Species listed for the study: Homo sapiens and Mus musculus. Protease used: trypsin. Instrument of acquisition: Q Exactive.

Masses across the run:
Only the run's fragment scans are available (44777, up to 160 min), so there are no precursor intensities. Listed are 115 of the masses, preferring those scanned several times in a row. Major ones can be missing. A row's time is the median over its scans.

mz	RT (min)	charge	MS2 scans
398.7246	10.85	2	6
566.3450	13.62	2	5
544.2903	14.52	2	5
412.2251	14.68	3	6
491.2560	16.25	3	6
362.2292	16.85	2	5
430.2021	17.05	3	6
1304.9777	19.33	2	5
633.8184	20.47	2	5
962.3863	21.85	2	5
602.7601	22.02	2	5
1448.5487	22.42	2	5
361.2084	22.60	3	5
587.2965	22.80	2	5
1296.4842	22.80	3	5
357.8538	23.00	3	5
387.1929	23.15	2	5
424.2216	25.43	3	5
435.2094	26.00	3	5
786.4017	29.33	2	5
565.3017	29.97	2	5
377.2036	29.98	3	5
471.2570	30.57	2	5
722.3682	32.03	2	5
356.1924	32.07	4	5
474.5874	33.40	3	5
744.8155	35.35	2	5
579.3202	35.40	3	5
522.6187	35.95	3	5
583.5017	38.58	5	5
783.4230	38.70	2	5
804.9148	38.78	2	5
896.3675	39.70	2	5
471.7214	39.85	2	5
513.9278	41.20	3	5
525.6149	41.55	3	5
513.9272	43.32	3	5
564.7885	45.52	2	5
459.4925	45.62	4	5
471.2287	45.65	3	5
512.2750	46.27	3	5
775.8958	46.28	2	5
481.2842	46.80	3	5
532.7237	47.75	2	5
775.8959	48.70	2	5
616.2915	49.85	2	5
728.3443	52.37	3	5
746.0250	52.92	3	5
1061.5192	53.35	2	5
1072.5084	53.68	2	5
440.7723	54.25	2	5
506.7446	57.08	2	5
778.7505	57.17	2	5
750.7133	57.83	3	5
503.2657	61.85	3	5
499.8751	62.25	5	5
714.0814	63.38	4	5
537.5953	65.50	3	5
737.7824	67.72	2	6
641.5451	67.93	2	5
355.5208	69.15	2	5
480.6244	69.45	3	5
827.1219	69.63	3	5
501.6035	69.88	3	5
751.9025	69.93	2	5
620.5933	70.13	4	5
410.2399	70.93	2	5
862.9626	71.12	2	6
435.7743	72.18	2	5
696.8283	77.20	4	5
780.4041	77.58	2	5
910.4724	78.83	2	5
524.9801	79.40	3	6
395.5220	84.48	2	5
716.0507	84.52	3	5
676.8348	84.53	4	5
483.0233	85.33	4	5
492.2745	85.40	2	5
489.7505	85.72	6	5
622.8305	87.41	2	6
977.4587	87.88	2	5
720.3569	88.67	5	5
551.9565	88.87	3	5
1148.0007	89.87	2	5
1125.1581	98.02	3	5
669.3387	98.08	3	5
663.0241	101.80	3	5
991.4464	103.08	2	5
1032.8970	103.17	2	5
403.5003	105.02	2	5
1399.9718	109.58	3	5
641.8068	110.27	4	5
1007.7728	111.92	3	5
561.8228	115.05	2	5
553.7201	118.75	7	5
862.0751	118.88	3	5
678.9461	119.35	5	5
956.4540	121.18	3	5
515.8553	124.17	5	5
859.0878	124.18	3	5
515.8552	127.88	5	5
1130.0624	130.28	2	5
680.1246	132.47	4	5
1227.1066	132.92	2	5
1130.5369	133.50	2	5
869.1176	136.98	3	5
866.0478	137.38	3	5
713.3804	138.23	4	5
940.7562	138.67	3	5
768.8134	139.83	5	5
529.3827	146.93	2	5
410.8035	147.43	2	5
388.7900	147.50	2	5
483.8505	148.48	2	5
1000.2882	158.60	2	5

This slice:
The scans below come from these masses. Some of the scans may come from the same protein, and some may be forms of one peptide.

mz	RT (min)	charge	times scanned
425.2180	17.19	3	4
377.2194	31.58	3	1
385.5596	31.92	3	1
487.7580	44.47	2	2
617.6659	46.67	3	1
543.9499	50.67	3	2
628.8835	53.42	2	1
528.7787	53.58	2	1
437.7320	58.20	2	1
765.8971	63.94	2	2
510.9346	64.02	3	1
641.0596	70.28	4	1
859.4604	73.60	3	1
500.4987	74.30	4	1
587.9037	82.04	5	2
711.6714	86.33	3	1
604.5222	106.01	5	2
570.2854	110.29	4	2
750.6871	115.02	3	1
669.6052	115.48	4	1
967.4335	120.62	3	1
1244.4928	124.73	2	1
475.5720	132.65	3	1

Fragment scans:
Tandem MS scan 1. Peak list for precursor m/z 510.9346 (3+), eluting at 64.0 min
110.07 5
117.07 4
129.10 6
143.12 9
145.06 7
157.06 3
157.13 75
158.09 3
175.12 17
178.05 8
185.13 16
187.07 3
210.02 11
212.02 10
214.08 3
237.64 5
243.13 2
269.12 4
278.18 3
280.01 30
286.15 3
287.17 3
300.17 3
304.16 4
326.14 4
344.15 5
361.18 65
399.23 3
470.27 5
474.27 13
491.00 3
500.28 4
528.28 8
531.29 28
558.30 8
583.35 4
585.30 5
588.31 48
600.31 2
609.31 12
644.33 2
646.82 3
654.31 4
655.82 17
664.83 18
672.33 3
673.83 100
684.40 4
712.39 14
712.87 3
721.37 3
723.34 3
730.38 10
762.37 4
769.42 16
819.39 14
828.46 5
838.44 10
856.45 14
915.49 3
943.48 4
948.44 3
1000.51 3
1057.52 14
Fragment ions:
y(1) 175.12
y(2) 304.16
y(3) 361.18
y(4) 474.27
y(4)^2 237.64
y(5) 531.29
y(6) 588.31
y(8) 762.37
y(9) 819.39
y(10) 948.44
y(12)^2 609.31
y(13)^2 673.83
y(14)^2 730.38
b(2) 185.13
b(4) 470.27
b(5) 583.35
b(6) 712.39
b(7) 769.42
b(8) 856.45
b(9) 943.48
b(10) 1000.51
b(11) 1057.52
y(1)-NH3 158.09
y(2)-H2O 286.15
y(3)-NH3 344.15
y(12)-H2O^2 600.31
y(13)-H2O^2 664.83
y(14)-H2O^2 721.37
b(8)-H2O 838.44
a(2) 157.13
a(6) 684.40
a(8) 828.46
a(9) 915.49
internal GS-CO 117.07
internal GS 145.06
internal EG 187.07
internal IE 243.13
internal IER 399.23
internal ERLE 528.28
Top hit: AIERLEGSSGGIGER, 99%
From: PAX3- and PAX7-binding protein 1 (PAXBP1, Q9Y5B6, Homo sapiens)

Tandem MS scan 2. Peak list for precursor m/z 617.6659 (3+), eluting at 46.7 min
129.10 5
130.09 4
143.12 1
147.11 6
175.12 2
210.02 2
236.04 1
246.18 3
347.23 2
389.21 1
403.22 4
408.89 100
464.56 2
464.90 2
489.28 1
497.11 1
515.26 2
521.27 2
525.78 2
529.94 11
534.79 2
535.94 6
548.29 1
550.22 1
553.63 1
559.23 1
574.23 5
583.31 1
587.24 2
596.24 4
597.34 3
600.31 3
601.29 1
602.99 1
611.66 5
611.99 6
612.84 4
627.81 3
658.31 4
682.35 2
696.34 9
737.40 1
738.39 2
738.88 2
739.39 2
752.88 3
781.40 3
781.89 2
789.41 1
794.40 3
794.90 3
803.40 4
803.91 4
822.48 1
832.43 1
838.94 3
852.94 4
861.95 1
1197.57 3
Fragment ions:
y(1) 147.11
y(2) 246.18
y(3) 347.23
y(8) 822.48
y(11)^2 597.34
b(6) 658.31
b(9)^2 515.26
b(12)^2 627.81
b(13)^2 696.34
b(14)^2 752.88
b(15)^2 803.40
b(16)^2 852.94
y(1)-H2O 129.10
y(1)-NH3 130.09
y(15)-NH3^2 832.43
b(15)-H2O^2 794.40
b(15)-NH3^2 794.90
a(2) 143.12
precursor-H2O^3 611.66
precursor-NH3^3 611.99
b(15)^2+i 803.91
Top hit: AVSREDSQRPGAHLTVK, 90%
From: Heterogeneous nuclear ribonucleoprotein A1 (HNRNPA1, P09651, Homo sapiens) (or a close relative)

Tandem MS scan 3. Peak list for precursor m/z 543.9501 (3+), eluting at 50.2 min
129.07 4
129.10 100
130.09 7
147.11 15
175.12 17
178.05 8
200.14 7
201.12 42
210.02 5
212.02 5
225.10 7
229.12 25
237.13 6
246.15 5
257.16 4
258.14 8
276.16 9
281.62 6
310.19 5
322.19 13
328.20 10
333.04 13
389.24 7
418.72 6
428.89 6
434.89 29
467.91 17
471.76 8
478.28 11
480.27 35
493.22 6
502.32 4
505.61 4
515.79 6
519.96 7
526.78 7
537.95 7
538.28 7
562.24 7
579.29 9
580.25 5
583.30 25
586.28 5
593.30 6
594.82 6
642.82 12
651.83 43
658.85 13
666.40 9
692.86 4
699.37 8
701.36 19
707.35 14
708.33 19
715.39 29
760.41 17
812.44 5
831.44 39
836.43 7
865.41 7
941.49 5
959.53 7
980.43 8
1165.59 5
Fragment ions:
y(1) 175.12
y(2) 322.19
y(4) 579.29
y(5) 708.33
y(6) 836.43
y(6)^2 418.72
y(9) 1165.59
y(9)^2 583.30
y(10)^2 651.83
y(10)^3 434.89
y(11)^2 701.36
y(11)^3 467.91
y(12)^3 505.61
b(2) 229.12
y(10)-H2O^2 642.82
a(2) 201.12
precursor-H2O^3 537.95
precursor-NH3^3 538.28
Top hit: DLVHSNKKEQEFR, 99%
From: Thyroid hormone receptor-associated protein 3 (THRAP3, Q9Y2W1, Homo sapiens)
Looks chimeric with: GAKAEEILEK, charge 2, m/z 544.30; its peaks: b(2) 129.07, y(1) 147.11, b(3) 257.16, y(2) 276.16, b(4) 328.20, y(3) 389.24, y(4) 502.32, b(6) 586.28, b(7) 699.37, y(6) 760.41, y(7) 831.44, b(9) 941.49

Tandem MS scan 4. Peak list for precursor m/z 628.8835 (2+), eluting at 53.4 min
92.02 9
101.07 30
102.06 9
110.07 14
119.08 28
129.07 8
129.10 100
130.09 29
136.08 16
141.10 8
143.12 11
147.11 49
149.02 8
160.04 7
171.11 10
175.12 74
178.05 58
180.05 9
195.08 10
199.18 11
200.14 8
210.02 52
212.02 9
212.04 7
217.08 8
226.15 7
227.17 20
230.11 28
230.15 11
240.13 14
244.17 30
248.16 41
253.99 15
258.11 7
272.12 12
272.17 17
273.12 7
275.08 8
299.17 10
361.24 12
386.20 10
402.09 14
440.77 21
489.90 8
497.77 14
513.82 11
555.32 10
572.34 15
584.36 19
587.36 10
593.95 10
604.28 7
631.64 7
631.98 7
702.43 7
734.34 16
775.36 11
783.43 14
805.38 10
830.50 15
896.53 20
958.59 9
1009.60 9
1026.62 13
Fragment ions:
y(1) 147.11
y(2) 248.16
y(3) 361.24
y(6) 702.43
y(7) 830.50
y(8) 958.59
y(10)^2 572.34
b(2) 171.11
b(3) 299.17
b(5) 555.32
b(7) 783.43
b(8) 896.53
b(9) 1009.60
y(1)-H2O 129.10
y(1)-NH3 130.09
y(2)-H2O 230.15
a(2) 143.12
internal KQE 386.20
Q immonium 101.07
E immonium 102.06
Top hit: LGQKQEVIITK, 99%
From: Helicase-like transcription factor (HLTF, Q14527, Homo sapiens)

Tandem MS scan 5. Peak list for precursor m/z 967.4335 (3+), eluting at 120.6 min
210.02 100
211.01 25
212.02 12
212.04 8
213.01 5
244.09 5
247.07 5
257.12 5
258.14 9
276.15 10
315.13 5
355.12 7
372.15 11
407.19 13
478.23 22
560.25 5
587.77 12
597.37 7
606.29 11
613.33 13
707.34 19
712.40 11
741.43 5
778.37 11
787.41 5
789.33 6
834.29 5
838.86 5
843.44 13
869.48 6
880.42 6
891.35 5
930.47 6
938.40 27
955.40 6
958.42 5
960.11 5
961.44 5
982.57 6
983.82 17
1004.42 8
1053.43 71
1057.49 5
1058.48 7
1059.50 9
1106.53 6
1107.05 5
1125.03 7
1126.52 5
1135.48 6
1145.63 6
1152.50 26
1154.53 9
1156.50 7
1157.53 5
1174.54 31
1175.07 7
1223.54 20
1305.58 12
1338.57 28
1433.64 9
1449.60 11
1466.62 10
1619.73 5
Fragment ions:
y(2) 276.15
y(3) 407.19
y(4) 478.23
y(5) 606.29
y(6) 707.34
y(7) 778.37
y(8) 938.40
y(9) 1053.43
y(10) 1152.50
y(11) 1223.54
y(12) 1338.57
y(13) 1466.62
b(6) 597.37
b(7) 712.40
b(8) 843.44
b(9) 930.47
b(10) 1059.50
b(11) 1174.54
b(11)^2 587.77
b(12) 1305.58
b(13) 1433.64
b(15)^2 838.86
y(2)-H2O 258.14
y(13)-NH3 1449.60
y(14)-NH3^2 789.33
internal QD 244.09
internal DM 247.07
internal QQ 257.12
internal QDA 315.13
internal QQD 372.15
Top hit: AVIKNADMSEDMQQDAVDC[Carbamidomethyl]ATQAMEK via the M+1 peak, 90%
From: Dynein light chain 2, cytoplasmic (DYNLL2, Q96FJ2, Homo sapiens)

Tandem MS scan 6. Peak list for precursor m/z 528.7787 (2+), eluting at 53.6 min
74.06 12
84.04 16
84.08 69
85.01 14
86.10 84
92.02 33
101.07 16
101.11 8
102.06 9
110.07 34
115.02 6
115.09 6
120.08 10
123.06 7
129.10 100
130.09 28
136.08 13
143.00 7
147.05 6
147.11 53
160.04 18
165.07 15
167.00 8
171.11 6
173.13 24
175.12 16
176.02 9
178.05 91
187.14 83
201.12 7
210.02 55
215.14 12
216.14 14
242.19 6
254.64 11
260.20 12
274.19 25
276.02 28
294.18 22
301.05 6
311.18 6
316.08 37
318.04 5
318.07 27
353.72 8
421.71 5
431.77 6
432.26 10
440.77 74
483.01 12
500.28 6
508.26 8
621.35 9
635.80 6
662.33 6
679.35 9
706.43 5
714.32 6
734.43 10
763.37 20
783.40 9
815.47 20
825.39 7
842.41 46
Fragment ions:
y(1) 147.11
y(2) 294.18
y(5) 679.35
y(6) 842.41
y(6)^2 421.71
b(2) 215.14
b(6) 763.37
y(1)-H2O 129.10
y(1)-NH3 130.09
y(5)-NH3 662.33
y(6)-NH3 825.39
a(1) 74.06
a(2) 187.14
K-NH3 immonium 84.08
L/I immonium 86.10
K immonium 101.11
F immonium 120.08
Y immonium 136.08
Top hit: TIYNRDFK, 98%
From: Helicase MOV-10 (MOV10, Q9HCE1, Homo sapiens)

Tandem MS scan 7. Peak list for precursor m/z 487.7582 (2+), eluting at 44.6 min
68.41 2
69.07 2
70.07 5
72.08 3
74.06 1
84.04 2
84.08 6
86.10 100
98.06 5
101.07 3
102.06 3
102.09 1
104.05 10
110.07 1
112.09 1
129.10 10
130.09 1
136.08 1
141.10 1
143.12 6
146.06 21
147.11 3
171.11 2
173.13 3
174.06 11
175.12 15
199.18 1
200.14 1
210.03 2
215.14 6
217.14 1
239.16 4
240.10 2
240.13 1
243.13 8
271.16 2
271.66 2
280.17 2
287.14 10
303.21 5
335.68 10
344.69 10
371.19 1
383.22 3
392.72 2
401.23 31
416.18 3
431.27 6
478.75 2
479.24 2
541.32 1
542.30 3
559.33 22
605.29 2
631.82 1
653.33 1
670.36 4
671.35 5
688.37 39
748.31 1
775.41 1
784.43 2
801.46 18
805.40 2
Fragment ions:
y(1) 175.12
y(2) 303.21
y(3) 431.27
y(4) 559.33
y(4)^2 280.17
y(5) 688.37
y(5)^2 344.69
y(6) 801.46
y(6)^2 401.23
b(1) 174.06
b(2) 287.14
b(3) 416.18
y(4)-H2O 541.32
y(4)-NH3 542.30
y(4)-NH3^2 271.66
y(5)-H2O 670.36
y(5)-NH3 671.35
y(5)-H2O^2 335.68
y(6)-NH3 784.43
y(6)-NH3^2 392.72
a(1) 146.06
precursor-H2O^2 478.75
precursor-NH3^2 479.24
internal IE-CO 215.14
internal IE 243.13
internal IEQ 371.19
E-H2O immonium 84.04
K-NH3 immonium 84.08
L/I immonium 86.10
Q immonium 101.07
E immonium 102.06
M immonium 104.05
R-NH3 immonium 112.09
Top hit: [Acetyl]-MIEQQKR, 99%
From: U5 small nuclear ribonucleoprotein 40 kDa protein (SNRNP40, Q96DI7, Homo sapiens)

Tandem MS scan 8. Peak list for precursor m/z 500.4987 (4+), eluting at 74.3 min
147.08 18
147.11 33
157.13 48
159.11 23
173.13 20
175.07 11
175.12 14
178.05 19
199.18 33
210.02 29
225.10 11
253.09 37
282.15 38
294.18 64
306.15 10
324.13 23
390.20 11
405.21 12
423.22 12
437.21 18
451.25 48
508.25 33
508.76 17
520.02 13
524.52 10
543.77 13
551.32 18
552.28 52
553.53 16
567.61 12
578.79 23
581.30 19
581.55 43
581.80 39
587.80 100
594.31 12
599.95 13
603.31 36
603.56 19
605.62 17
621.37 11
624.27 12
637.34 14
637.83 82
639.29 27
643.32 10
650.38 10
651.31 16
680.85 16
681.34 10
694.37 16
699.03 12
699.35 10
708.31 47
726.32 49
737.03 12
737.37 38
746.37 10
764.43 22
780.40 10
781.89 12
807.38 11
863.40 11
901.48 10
Fragment ions:
y(1) 147.11
y(2) 294.18
y(3) 423.22
y(4) 551.32
y(5) 650.38
y(6) 764.43
y(7) 901.48
y(7)^2 451.25
y(8)^2 508.76
y(9)^2 552.28
y(10)^2 587.80
y(12)^2 680.85
y(13)^2 746.37
y(14)^2 781.89
y(16)^3 605.62
y(17)^3 643.32
b(4) 437.21
b(5) 508.25
b(6) 639.29
b(7) 726.32
y(3)-H2O 405.21
y(9)-NH3^2 543.77
y(10)-H2O^2 578.79
b(7)-H2O 708.31
b(8)-H2O 807.38
a(2) 157.13
internal DH-CO 225.10
internal DH 253.09
internal DHA 324.13
Top hit: ALDHAMSVASDHNVKEFK, 99%
From: PAX3- and PAX7-binding protein 1 (PAXBP1, Q9Y5B6, Homo sapiens)

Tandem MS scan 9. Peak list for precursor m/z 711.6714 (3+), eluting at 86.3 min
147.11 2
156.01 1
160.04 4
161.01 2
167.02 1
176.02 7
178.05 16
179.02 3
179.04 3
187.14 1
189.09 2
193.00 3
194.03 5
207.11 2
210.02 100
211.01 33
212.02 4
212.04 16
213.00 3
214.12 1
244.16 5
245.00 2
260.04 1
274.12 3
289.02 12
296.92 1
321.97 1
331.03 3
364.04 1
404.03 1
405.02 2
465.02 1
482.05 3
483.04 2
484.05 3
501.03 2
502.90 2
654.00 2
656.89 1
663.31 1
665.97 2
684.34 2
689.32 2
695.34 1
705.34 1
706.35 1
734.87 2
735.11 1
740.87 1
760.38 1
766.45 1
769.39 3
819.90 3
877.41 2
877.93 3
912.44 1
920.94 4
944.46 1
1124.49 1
Fragment ions:
y(1) 147.11
y(2) 244.16
y(13)^2 684.34
y(14)^2 740.87
y(15)^2 769.39
y(16)^2 819.90
y(17)^2 877.41
y(18)^2 920.94
y(15)-H2O^2 760.38
y(18)-NH3^2 912.44
b(3)-H2O 274.12
precursor-H2O^3 705.34
Top hit: GSFSDTGLGDGKMKSDSFAPK via the M+1 peak, 90%
From: Thyroid hormone receptor-associated protein 3 (THRAP3, Q9Y2W1, Homo sapiens)

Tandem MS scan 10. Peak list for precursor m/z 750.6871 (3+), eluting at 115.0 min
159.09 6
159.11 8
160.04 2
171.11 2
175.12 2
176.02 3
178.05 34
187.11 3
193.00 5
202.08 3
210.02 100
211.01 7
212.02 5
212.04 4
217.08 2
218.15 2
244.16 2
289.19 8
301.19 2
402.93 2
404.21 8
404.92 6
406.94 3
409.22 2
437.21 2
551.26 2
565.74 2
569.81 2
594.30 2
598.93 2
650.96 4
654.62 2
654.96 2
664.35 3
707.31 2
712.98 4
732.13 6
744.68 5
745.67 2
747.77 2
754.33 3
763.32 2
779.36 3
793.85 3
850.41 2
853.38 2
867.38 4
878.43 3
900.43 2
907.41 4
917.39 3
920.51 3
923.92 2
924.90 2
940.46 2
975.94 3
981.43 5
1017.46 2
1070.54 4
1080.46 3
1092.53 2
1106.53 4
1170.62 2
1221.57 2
Fragment ions:
y(2) 218.15
y(14)^2 793.85
y(15)^2 850.41
y(16)^2 907.41
y(17)^2 975.94
y(17)^3 650.96
b(2) 171.11
b(4) 437.21
b(5) 551.26
b(6) 664.35
a(4) 409.22
precursor-H2O^3 744.68
Top hit: LGEHNINVLEGNEQFVNSAK + a calcium ion in place of two protons (+37.947 Da) (site open), 40%
From: Trypsin-4 (Try4, Q9R0T7, Mus musculus) (or a close relative), if the peptide is right

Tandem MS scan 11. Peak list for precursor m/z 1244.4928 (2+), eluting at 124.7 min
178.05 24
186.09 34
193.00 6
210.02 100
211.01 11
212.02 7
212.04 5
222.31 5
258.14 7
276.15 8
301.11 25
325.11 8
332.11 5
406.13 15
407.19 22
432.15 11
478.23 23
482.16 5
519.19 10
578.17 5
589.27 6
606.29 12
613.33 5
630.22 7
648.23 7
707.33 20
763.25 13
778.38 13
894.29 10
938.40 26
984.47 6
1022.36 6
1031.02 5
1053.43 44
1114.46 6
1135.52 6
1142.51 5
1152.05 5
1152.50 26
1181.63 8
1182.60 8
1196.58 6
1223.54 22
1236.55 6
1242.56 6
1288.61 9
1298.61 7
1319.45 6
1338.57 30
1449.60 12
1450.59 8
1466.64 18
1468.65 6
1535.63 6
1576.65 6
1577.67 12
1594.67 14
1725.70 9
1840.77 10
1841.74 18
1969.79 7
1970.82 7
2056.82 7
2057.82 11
Fragment ions:
y(2) 276.15
y(3) 407.19
y(4) 478.23
y(5) 606.29
y(6) 707.33
y(7) 778.38
y(8) 938.40
y(9) 1053.43
y(10) 1152.50
y(11) 1223.54
y(12) 1338.57
y(14) 1594.67
y(17) 1969.79
y(18) 2056.82
b(2) 186.09
b(3) 301.11
b(4) 432.15
b(5) 519.19
b(6) 648.23
b(7) 763.25
b(8) 894.29
b(9) 1022.36
y(2)-H2O 258.14
y(5)-NH3 589.27
y(13)-NH3 1449.60
y(14)-NH3 1577.67
b(6)-H2O 630.22
b(12)-NH3 1319.45
internal SED 332.11
y(18)+i 2057.82
Top hit: NADMSEDMQQDAVDC[Carbamidomethyl]ATQAMEK, 99%
From: Dynein light chain 2, cytoplasmic (DYNLL2, Q96FJ2, Homo sapiens)

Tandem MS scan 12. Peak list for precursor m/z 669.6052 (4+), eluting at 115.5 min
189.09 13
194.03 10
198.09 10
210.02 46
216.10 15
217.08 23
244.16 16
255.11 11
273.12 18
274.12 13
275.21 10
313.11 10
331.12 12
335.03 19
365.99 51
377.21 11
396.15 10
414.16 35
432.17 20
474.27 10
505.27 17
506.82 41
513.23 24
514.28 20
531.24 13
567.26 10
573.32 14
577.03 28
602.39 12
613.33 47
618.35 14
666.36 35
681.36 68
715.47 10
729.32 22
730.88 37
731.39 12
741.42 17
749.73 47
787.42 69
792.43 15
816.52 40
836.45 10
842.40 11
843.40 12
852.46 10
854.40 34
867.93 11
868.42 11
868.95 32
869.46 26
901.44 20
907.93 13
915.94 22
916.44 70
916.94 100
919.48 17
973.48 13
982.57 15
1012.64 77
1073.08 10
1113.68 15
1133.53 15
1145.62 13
Fragment ions:
y(2) 275.21
y(5) 602.39
y(6) 715.47
y(7) 816.52
y(9) 1012.64
y(9)^2 506.82
y(10) 1113.68
y(15)^2 836.45
y(19)^2 1073.08
b(2) 217.08
b(3) 331.12
b(4) 432.17
b(5) 531.24
b(3)-H2O 313.11
b(4)-H2O 414.16
b(5)-H2O 513.23
a(2) 189.09
internal PFKT 474.27
Top hit: TDNTVPFKTPSNEMTPVTIDLVKK, 90%
From: PAX3- and PAX7-binding protein 1 (PAXBP1, Q9Y5B6, Homo sapiens)
Looks chimeric with: LGYEEHIPGQTRDWNEELQTTR, charge 4, m/z 668.82; its peaks: y(3) 377.21, y(4) 505.27, y(5) 618.35, b(6) 729.32, b(7) 842.40

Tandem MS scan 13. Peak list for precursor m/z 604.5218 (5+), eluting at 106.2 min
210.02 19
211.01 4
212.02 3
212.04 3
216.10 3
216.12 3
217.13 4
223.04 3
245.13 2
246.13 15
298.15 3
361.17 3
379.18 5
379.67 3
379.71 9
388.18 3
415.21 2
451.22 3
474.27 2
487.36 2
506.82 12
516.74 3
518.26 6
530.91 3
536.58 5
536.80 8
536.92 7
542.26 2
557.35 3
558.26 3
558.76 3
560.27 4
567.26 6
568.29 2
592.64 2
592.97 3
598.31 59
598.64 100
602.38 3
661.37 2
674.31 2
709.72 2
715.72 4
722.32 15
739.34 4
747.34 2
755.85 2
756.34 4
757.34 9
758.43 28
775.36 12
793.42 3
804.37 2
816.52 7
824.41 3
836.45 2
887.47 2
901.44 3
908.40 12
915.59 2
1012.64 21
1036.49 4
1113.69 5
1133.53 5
Relative to scan 12, the neutral mass is about 343.18 Da heavier. Recurring here: that scan's y(5), y(7), y(9), y(9)^2, y(10) and y(15)^2. Moved by the same mass: that scan's b(2) to 560.27 (b(5) here), b(3) to 674.31 (b(6) here), b(4) to 775.36 (b(7) here).
Fragment ions:
y(4) 487.36
y(5) 602.38
y(7) 816.52
y(8) 915.59
y(9) 1012.64
y(9)^2 506.82
y(10) 1113.69
y(10)^2 557.35
y(15)^2 836.45
y(19)^3 715.72
b(2) 216.10
b(5) 560.27
b(6) 674.31
b(7) 775.36
b(7)^2 388.18
b(5)-H2O 542.26
b(7)-H2O 757.34
b(7)-H2O^2 379.18
b(7)-NH3^2 379.67
internal PFKT 474.27
Top hit: SQKTDNTVPFKTPSNEMTPVTIDLVKK, 90%
From: PAX3- and PAX7-binding protein 1 (PAXBP1, Q9Y5B6, Homo sapiens)

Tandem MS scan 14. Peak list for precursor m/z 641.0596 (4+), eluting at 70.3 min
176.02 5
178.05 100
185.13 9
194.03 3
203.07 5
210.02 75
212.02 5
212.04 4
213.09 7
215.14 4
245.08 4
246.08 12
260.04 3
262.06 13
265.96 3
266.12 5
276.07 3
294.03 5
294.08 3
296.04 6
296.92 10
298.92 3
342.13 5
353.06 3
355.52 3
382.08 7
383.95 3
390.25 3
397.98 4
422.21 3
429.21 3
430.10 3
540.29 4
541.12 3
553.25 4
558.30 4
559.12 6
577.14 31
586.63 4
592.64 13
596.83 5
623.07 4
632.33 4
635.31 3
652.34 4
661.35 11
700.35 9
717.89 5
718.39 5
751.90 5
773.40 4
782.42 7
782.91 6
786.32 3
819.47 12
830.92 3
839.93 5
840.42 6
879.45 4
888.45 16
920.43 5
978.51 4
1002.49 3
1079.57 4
Fragment ions:
y(9) 978.51
y(10) 1079.57
y(10)^2 540.29
y(11)^2 596.83
y(12)^2 661.35
y(13)^2 717.89
y(14)^2 782.42
y(15)^2 839.93
y(16)^2 888.45
y(16)^3 592.64
y(19)^2 1002.49
b(2) 185.13
b(8) 786.32
y(12)-H2O^2 652.34
y(14)-H2O^2 773.40
y(15)-H2O^2 830.92
y(16)-H2O^2 879.45
internal PDE 342.13
internal EGNK 429.21
y(13)^2+i 718.39
y(15)^2+i 840.42
Top hit: AIEDEGGNPDEIEITSEGNKKTSK, 90%
From: Scaffold attachment factor B1 (SAFB, Q15424, Homo sapiens)

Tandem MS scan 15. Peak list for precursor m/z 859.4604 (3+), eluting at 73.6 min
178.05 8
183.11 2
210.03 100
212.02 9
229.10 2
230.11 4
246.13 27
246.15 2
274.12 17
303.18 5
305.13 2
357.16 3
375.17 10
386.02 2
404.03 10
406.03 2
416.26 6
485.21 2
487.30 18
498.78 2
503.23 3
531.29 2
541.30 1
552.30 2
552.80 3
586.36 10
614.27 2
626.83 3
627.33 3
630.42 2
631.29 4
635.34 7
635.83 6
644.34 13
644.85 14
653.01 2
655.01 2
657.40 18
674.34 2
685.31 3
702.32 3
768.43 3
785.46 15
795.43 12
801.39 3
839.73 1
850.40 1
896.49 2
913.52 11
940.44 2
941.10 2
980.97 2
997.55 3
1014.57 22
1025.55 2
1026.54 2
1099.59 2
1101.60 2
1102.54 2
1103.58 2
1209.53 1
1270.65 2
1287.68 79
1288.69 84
Fragment ions: nothing assigned
Top hit: no peptide assigned

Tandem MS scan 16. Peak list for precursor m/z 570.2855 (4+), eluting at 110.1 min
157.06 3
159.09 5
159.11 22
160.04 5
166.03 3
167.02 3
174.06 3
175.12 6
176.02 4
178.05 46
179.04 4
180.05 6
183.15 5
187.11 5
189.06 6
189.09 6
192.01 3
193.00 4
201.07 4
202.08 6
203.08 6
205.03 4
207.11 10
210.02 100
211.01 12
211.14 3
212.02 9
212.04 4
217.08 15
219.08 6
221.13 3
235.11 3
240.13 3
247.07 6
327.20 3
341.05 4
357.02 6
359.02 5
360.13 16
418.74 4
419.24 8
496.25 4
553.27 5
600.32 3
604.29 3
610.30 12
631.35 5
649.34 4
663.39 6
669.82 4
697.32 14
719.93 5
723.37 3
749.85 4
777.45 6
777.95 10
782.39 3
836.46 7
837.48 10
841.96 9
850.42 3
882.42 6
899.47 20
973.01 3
Fragment ions:
y(5) 631.35
y(12)^2 663.39
y(13)^2 719.93
y(15)^2 841.96
y(16)^2 899.47
y(17)^2 973.01
b(2) 247.07
a(2) 219.08
Top hit: MDSFDEDLARPSGLLAQERK, 90%
From: Thyroid hormone receptor-associated protein 3 (THRAP3, Q9Y2W1, Homo sapiens)

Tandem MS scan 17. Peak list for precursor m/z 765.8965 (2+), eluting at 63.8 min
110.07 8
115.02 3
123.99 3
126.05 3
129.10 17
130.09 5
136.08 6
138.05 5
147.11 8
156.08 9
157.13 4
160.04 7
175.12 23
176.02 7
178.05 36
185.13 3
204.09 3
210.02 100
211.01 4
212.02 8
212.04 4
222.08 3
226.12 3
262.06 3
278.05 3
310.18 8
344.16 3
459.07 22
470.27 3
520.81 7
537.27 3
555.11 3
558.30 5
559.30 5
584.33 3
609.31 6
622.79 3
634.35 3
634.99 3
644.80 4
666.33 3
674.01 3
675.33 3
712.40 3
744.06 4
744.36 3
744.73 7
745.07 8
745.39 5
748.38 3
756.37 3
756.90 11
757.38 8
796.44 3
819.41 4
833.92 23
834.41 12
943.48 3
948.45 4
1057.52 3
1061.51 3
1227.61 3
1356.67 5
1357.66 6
The same neutral mass as scan 1, at another charge and at about the same time. Recurring here: that scan's b(4), b(6), b(9), b(11), y(1), y(9), y(10) and y(12)^2.
Fragment ions:
y(1) 175.12
y(7) 675.33
y(9) 819.41
y(10) 948.45
y(11) 1061.51
y(12)^2 609.31
b(2) 185.13
b(4) 470.27
b(6) 712.40
b(9) 943.48
b(11) 1057.52
b(13) 1227.61
b(14) 1356.67
y(3)-NH3 344.16
y(8)-H2O 744.36
a(2) 157.13
precursor-H2O^2 756.90
precursor-NH3^2 757.38
b(14)+i 1357.66
Top hit: AIERLEGSSGGIGER, 99%
From: PAX3- and PAX7-binding protein 1 (PAXBP1, Q9Y5B6, Homo sapiens)

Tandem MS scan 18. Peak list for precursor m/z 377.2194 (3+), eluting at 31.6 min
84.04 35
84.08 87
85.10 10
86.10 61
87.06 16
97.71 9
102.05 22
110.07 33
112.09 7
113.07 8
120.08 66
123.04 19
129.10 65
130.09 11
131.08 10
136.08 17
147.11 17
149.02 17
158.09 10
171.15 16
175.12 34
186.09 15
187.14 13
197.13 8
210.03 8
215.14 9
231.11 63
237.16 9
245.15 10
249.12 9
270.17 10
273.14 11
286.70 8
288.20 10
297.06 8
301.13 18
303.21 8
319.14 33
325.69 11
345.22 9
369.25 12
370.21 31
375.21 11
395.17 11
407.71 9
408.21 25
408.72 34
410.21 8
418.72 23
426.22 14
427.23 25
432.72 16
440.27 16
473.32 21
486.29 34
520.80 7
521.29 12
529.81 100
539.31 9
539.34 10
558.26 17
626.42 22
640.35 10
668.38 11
Fragment ions:
y(1) 175.12
y(2) 288.20
y(4) 473.32
y(4)^2 237.16
y(5)^2 286.70
y(9)^2 486.29
y(10)^2 529.81
b(6) 558.26
y(1)-NH3 158.09
y(10)-H2O^2 520.80
y(10)-NH3^2 521.29
a(2) 131.08
E-H2O immonium 84.04
K-NH3 immonium 84.08
L/I immonium 86.10
E immonium 102.05
R-NH3 immonium 112.09
Top hit: ASGRGEVGKLR, 99%
From: General transcription factor IIF subunit 2 (GTF2F2, P13984, Homo sapiens)

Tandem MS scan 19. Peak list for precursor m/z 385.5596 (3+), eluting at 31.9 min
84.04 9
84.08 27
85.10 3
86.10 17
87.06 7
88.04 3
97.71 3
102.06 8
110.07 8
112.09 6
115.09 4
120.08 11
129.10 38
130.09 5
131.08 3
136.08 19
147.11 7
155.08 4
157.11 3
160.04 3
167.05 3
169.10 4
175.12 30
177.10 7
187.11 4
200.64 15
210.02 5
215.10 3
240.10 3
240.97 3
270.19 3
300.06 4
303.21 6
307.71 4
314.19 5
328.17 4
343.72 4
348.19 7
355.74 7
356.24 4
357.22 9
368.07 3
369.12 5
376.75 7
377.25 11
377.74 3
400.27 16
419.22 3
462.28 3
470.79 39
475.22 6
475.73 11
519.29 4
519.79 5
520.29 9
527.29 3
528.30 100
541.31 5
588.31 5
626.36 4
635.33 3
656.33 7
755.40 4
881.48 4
Fragment ions:
y(1) 175.12
y(2) 303.21
y(3) 400.27
y(3)^2 200.64
y(8)^2 470.79
y(8)^3 314.19
y(9)^2 528.30
b(2) 215.10
b(5) 527.29
b(6) 626.36
b(7) 755.40
y(1)-H2O 157.11
y(8)-NH3^2 462.28
y(9)-H2O^2 519.29
y(9)-NH3^2 519.79
a(2) 187.11
E-H2O immonium 84.04
K-NH3 immonium 84.08
D immonium 88.04
E immonium 102.06
R-NH3 immonium 112.09
Top hit: VDGRVVEPKR, 99%
From: Heterogeneous nuclear ribonucleoprotein A1 (HNRNPA1, P09651, Homo sapiens) (or a close relative)

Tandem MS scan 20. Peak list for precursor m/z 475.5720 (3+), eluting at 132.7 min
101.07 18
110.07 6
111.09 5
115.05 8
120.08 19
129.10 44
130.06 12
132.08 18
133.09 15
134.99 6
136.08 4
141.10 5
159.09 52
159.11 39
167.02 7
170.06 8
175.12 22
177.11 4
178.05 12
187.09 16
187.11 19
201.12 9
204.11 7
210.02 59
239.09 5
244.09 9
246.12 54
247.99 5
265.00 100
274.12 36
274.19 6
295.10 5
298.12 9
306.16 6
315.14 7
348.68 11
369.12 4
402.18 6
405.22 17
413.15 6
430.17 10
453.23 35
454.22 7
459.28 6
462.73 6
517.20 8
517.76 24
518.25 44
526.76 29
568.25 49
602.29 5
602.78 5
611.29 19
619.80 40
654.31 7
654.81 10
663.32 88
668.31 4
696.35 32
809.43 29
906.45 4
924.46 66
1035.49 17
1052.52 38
Fragment ions:
y(1) 175.12
y(2) 306.16
y(3) 453.23
y(4) 568.25
y(5) 696.35
y(5)^2 348.68
y(6) 809.43
y(6)^2 405.22
y(7) 924.46
y(7)^2 462.73
y(8) 1052.52
y(8)^2 526.76
y(9)^2 619.80
y(10)^2 663.32
b(2) 187.11
y(7)-H2O 906.45
y(7)-NH3^2 454.22
y(8)-NH3 1035.49
y(8)-H2O^2 517.76
y(8)-NH3^2 518.25
y(9)-NH3^2 611.29
y(10)-H2O^2 654.31
y(10)-NH3^2 654.81
a(2) 159.11
internal QD 244.09
internal SW-CO 246.12
internal SW 274.12
internal WQ 315.14
internal SWQ 402.18
internal WQD 430.17
internal SWQD 517.20
Q immonium 101.07
F immonium 120.08
W immonium 159.09
Top hit: VSWQDLKDFMR, 99%
From: Serine/arginine-rich splicing factor 5 (SRSF5, Q13243, Homo sapiens)

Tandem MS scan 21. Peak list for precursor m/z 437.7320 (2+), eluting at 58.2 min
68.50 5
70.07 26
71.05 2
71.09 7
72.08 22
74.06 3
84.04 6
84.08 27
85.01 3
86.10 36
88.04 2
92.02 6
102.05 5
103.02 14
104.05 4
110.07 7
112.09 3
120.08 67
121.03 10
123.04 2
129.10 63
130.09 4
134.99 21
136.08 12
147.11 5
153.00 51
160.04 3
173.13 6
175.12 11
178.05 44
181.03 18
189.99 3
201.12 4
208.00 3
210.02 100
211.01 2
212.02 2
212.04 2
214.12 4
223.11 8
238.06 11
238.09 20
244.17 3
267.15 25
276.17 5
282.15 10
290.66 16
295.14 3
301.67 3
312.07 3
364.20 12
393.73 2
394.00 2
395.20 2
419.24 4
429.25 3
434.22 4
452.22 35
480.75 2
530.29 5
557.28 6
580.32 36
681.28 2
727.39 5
Fragment ions:
y(1) 175.12
y(3) 395.20
y(4) 452.22
y(5) 580.32
y(5)^2 290.66
y(6) 727.39
y(6)^2 364.20
b(2) 295.14
y(4)-H2O 434.22
y(5)-NH3^2 282.15
a(2) 267.15
K-NH3 immonium 84.08
R-NH3 immonium 112.09
F immonium 120.08
Y immonium 136.08
Top hit: FFKGYGR, 98%
From: Serine/arginine-rich splicing factor 5 (SRSF5, Q13243, Homo sapiens)

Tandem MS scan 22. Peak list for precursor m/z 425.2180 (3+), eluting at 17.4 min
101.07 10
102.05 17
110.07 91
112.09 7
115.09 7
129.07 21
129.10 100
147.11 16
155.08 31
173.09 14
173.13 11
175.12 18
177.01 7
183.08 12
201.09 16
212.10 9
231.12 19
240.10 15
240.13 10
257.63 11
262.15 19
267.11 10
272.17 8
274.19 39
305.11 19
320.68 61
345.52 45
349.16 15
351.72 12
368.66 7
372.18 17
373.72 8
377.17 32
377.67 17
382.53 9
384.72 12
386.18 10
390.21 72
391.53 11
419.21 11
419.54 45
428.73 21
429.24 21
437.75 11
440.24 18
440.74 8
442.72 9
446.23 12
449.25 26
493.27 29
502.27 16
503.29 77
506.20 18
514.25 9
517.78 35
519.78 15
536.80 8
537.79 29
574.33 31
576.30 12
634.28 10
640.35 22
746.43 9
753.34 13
Fragment ions:
y(1) 175.12
y(2) 262.15
y(3) 390.21
y(4) 503.29
y(5) 640.35
y(5)^2 320.68
y(6)^2 384.72
y(7)^2 449.25
y(8)^2 517.78
y(8)^3 345.52
b(2) 240.10
b(4) 506.20
b(5) 634.28
b(6)^2 386.18
b(7)^2 442.72
y(7)-H2O^2 440.24
y(7)-NH3^2 440.74
b(6)-H2O 753.34
a(2) 212.10
a(3) 349.16
precursor-H2O^3 419.21
precursor-NH3^3 419.54
internal HE 267.11
Q immonium 101.07
E immonium 102.05
H immonium 110.07
R-NH3 immonium 112.09
Top hit: [Gln->pyro-Glu]-QQHEKHLQSR, 99%
From: PAX3- and PAX7-binding protein 1 (PAXBP1, Q9Y5B6, Homo sapiens)

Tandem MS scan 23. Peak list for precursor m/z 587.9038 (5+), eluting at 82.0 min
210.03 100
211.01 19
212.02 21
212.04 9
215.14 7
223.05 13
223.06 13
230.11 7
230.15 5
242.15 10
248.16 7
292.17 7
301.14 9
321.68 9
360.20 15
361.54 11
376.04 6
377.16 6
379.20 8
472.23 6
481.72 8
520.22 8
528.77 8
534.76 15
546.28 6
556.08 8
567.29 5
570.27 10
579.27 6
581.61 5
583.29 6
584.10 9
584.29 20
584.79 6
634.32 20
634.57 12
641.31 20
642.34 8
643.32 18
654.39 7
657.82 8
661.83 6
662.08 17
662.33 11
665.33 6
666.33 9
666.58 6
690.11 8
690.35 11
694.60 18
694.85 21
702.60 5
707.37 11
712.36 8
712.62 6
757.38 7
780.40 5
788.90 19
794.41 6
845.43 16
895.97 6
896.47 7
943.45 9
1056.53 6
Fragment ions: nothing assigned
Top hit: unknown

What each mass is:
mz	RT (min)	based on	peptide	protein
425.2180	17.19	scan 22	[Gln->pyro-Glu]-QQHEKHLQSR	PAXBP1
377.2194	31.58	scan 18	ASGRGEVGKLR	GTF2F2
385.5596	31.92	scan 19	VDGRVVEPKR	HNRNPA1 (or a close relative)
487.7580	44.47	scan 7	[Acetyl]-MIEQQKR	SNRNP40
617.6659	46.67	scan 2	AVSREDSQRPGAHLTVK	HNRNPA1 (or a close relative)
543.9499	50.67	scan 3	DLVHSNKKEQEFR	THRAP3
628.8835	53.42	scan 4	LGQKQEVIITK	HLTF
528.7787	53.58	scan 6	TIYNRDFK	MOV10
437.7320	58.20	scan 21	FFKGYGR	SRSF5
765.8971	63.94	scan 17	AIERLEGSSGGIGER	PAXBP1
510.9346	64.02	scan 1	AIERLEGSSGGIGER	PAXBP1
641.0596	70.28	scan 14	AIEDEGGNPDEIEITSEGNKKTSK	SAFB
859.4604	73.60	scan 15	unlabelled	-
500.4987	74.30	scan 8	ALDHAMSVASDHNVKEFK	PAXBP1
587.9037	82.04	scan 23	unlabelled	-
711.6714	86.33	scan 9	GSFSDTGLGDGKMKSDSFAPK via the M+1 peak	THRAP3
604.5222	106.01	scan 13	SQKTDNTVPFKTPSNEMTPVTIDLVKK	PAXBP1
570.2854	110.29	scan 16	MDSFDEDLARPSGLLAQERK	THRAP3
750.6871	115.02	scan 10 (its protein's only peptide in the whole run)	LGEHNINVLEGNEQFVNSAK plus a calcium ion in place of two protons (+37.947 Da), site not determined (only a guess)	Try4 (or a close relative), if the peptide is right (rests on one peptide)
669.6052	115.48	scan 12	TDNTVPFKTPSNEMTPVTIDLVKK	PAXBP1
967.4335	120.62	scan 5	AVIKNADMSEDMQQDAVDC[Carbamidomethyl]ATQAMEK via the M+1 peak	DYNLL2
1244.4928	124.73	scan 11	NADMSEDMQQDAVDC[Carbamidomethyl]ATQAMEK	DYNLL2
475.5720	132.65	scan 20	VSWQDLKDFMR	SRSF5

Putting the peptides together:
- Scans 1, 8, 12, 13, 17 and 22: 5 peptides of PAX3- and PAX7-binding protein 1 (PAXBP1, Q9Y5B6, Homo sapiens). These scans cover residues 367-393, 411-420, 426-440 and 894-911 of its 917 residues.
- Scans 2 and 19: 2 peptides of Heterogeneous nuclear ribonucleoprotein A1 (HNRNPA1, P09651, Homo sapiens). These scans cover residues 79-105 of its 372 residues. Each could also come from a close relative.
- Scans 3, 9 and 16: 3 peptides of Thyroid hormone receptor-associated protein 3 (THRAP3, Q9Y2W1, Homo sapiens). These scans cover residues 376-396, 573-592 and 596-608 of its 955 residues.
- Scans 5 and 11: 2 peptides of Dynein light chain 2, cytoplasmic (DYNLL2, Q96FJ2, Homo sapiens). These scans cover residues 6-31 of its 89 residues.
- Scans 20 and 21: 2 peptides of Serine/arginine-rich splicing factor 5 (SRSF5, Q13243, Homo sapiens). These scans cover residues 23-29 and 119-129 of its 272 residues.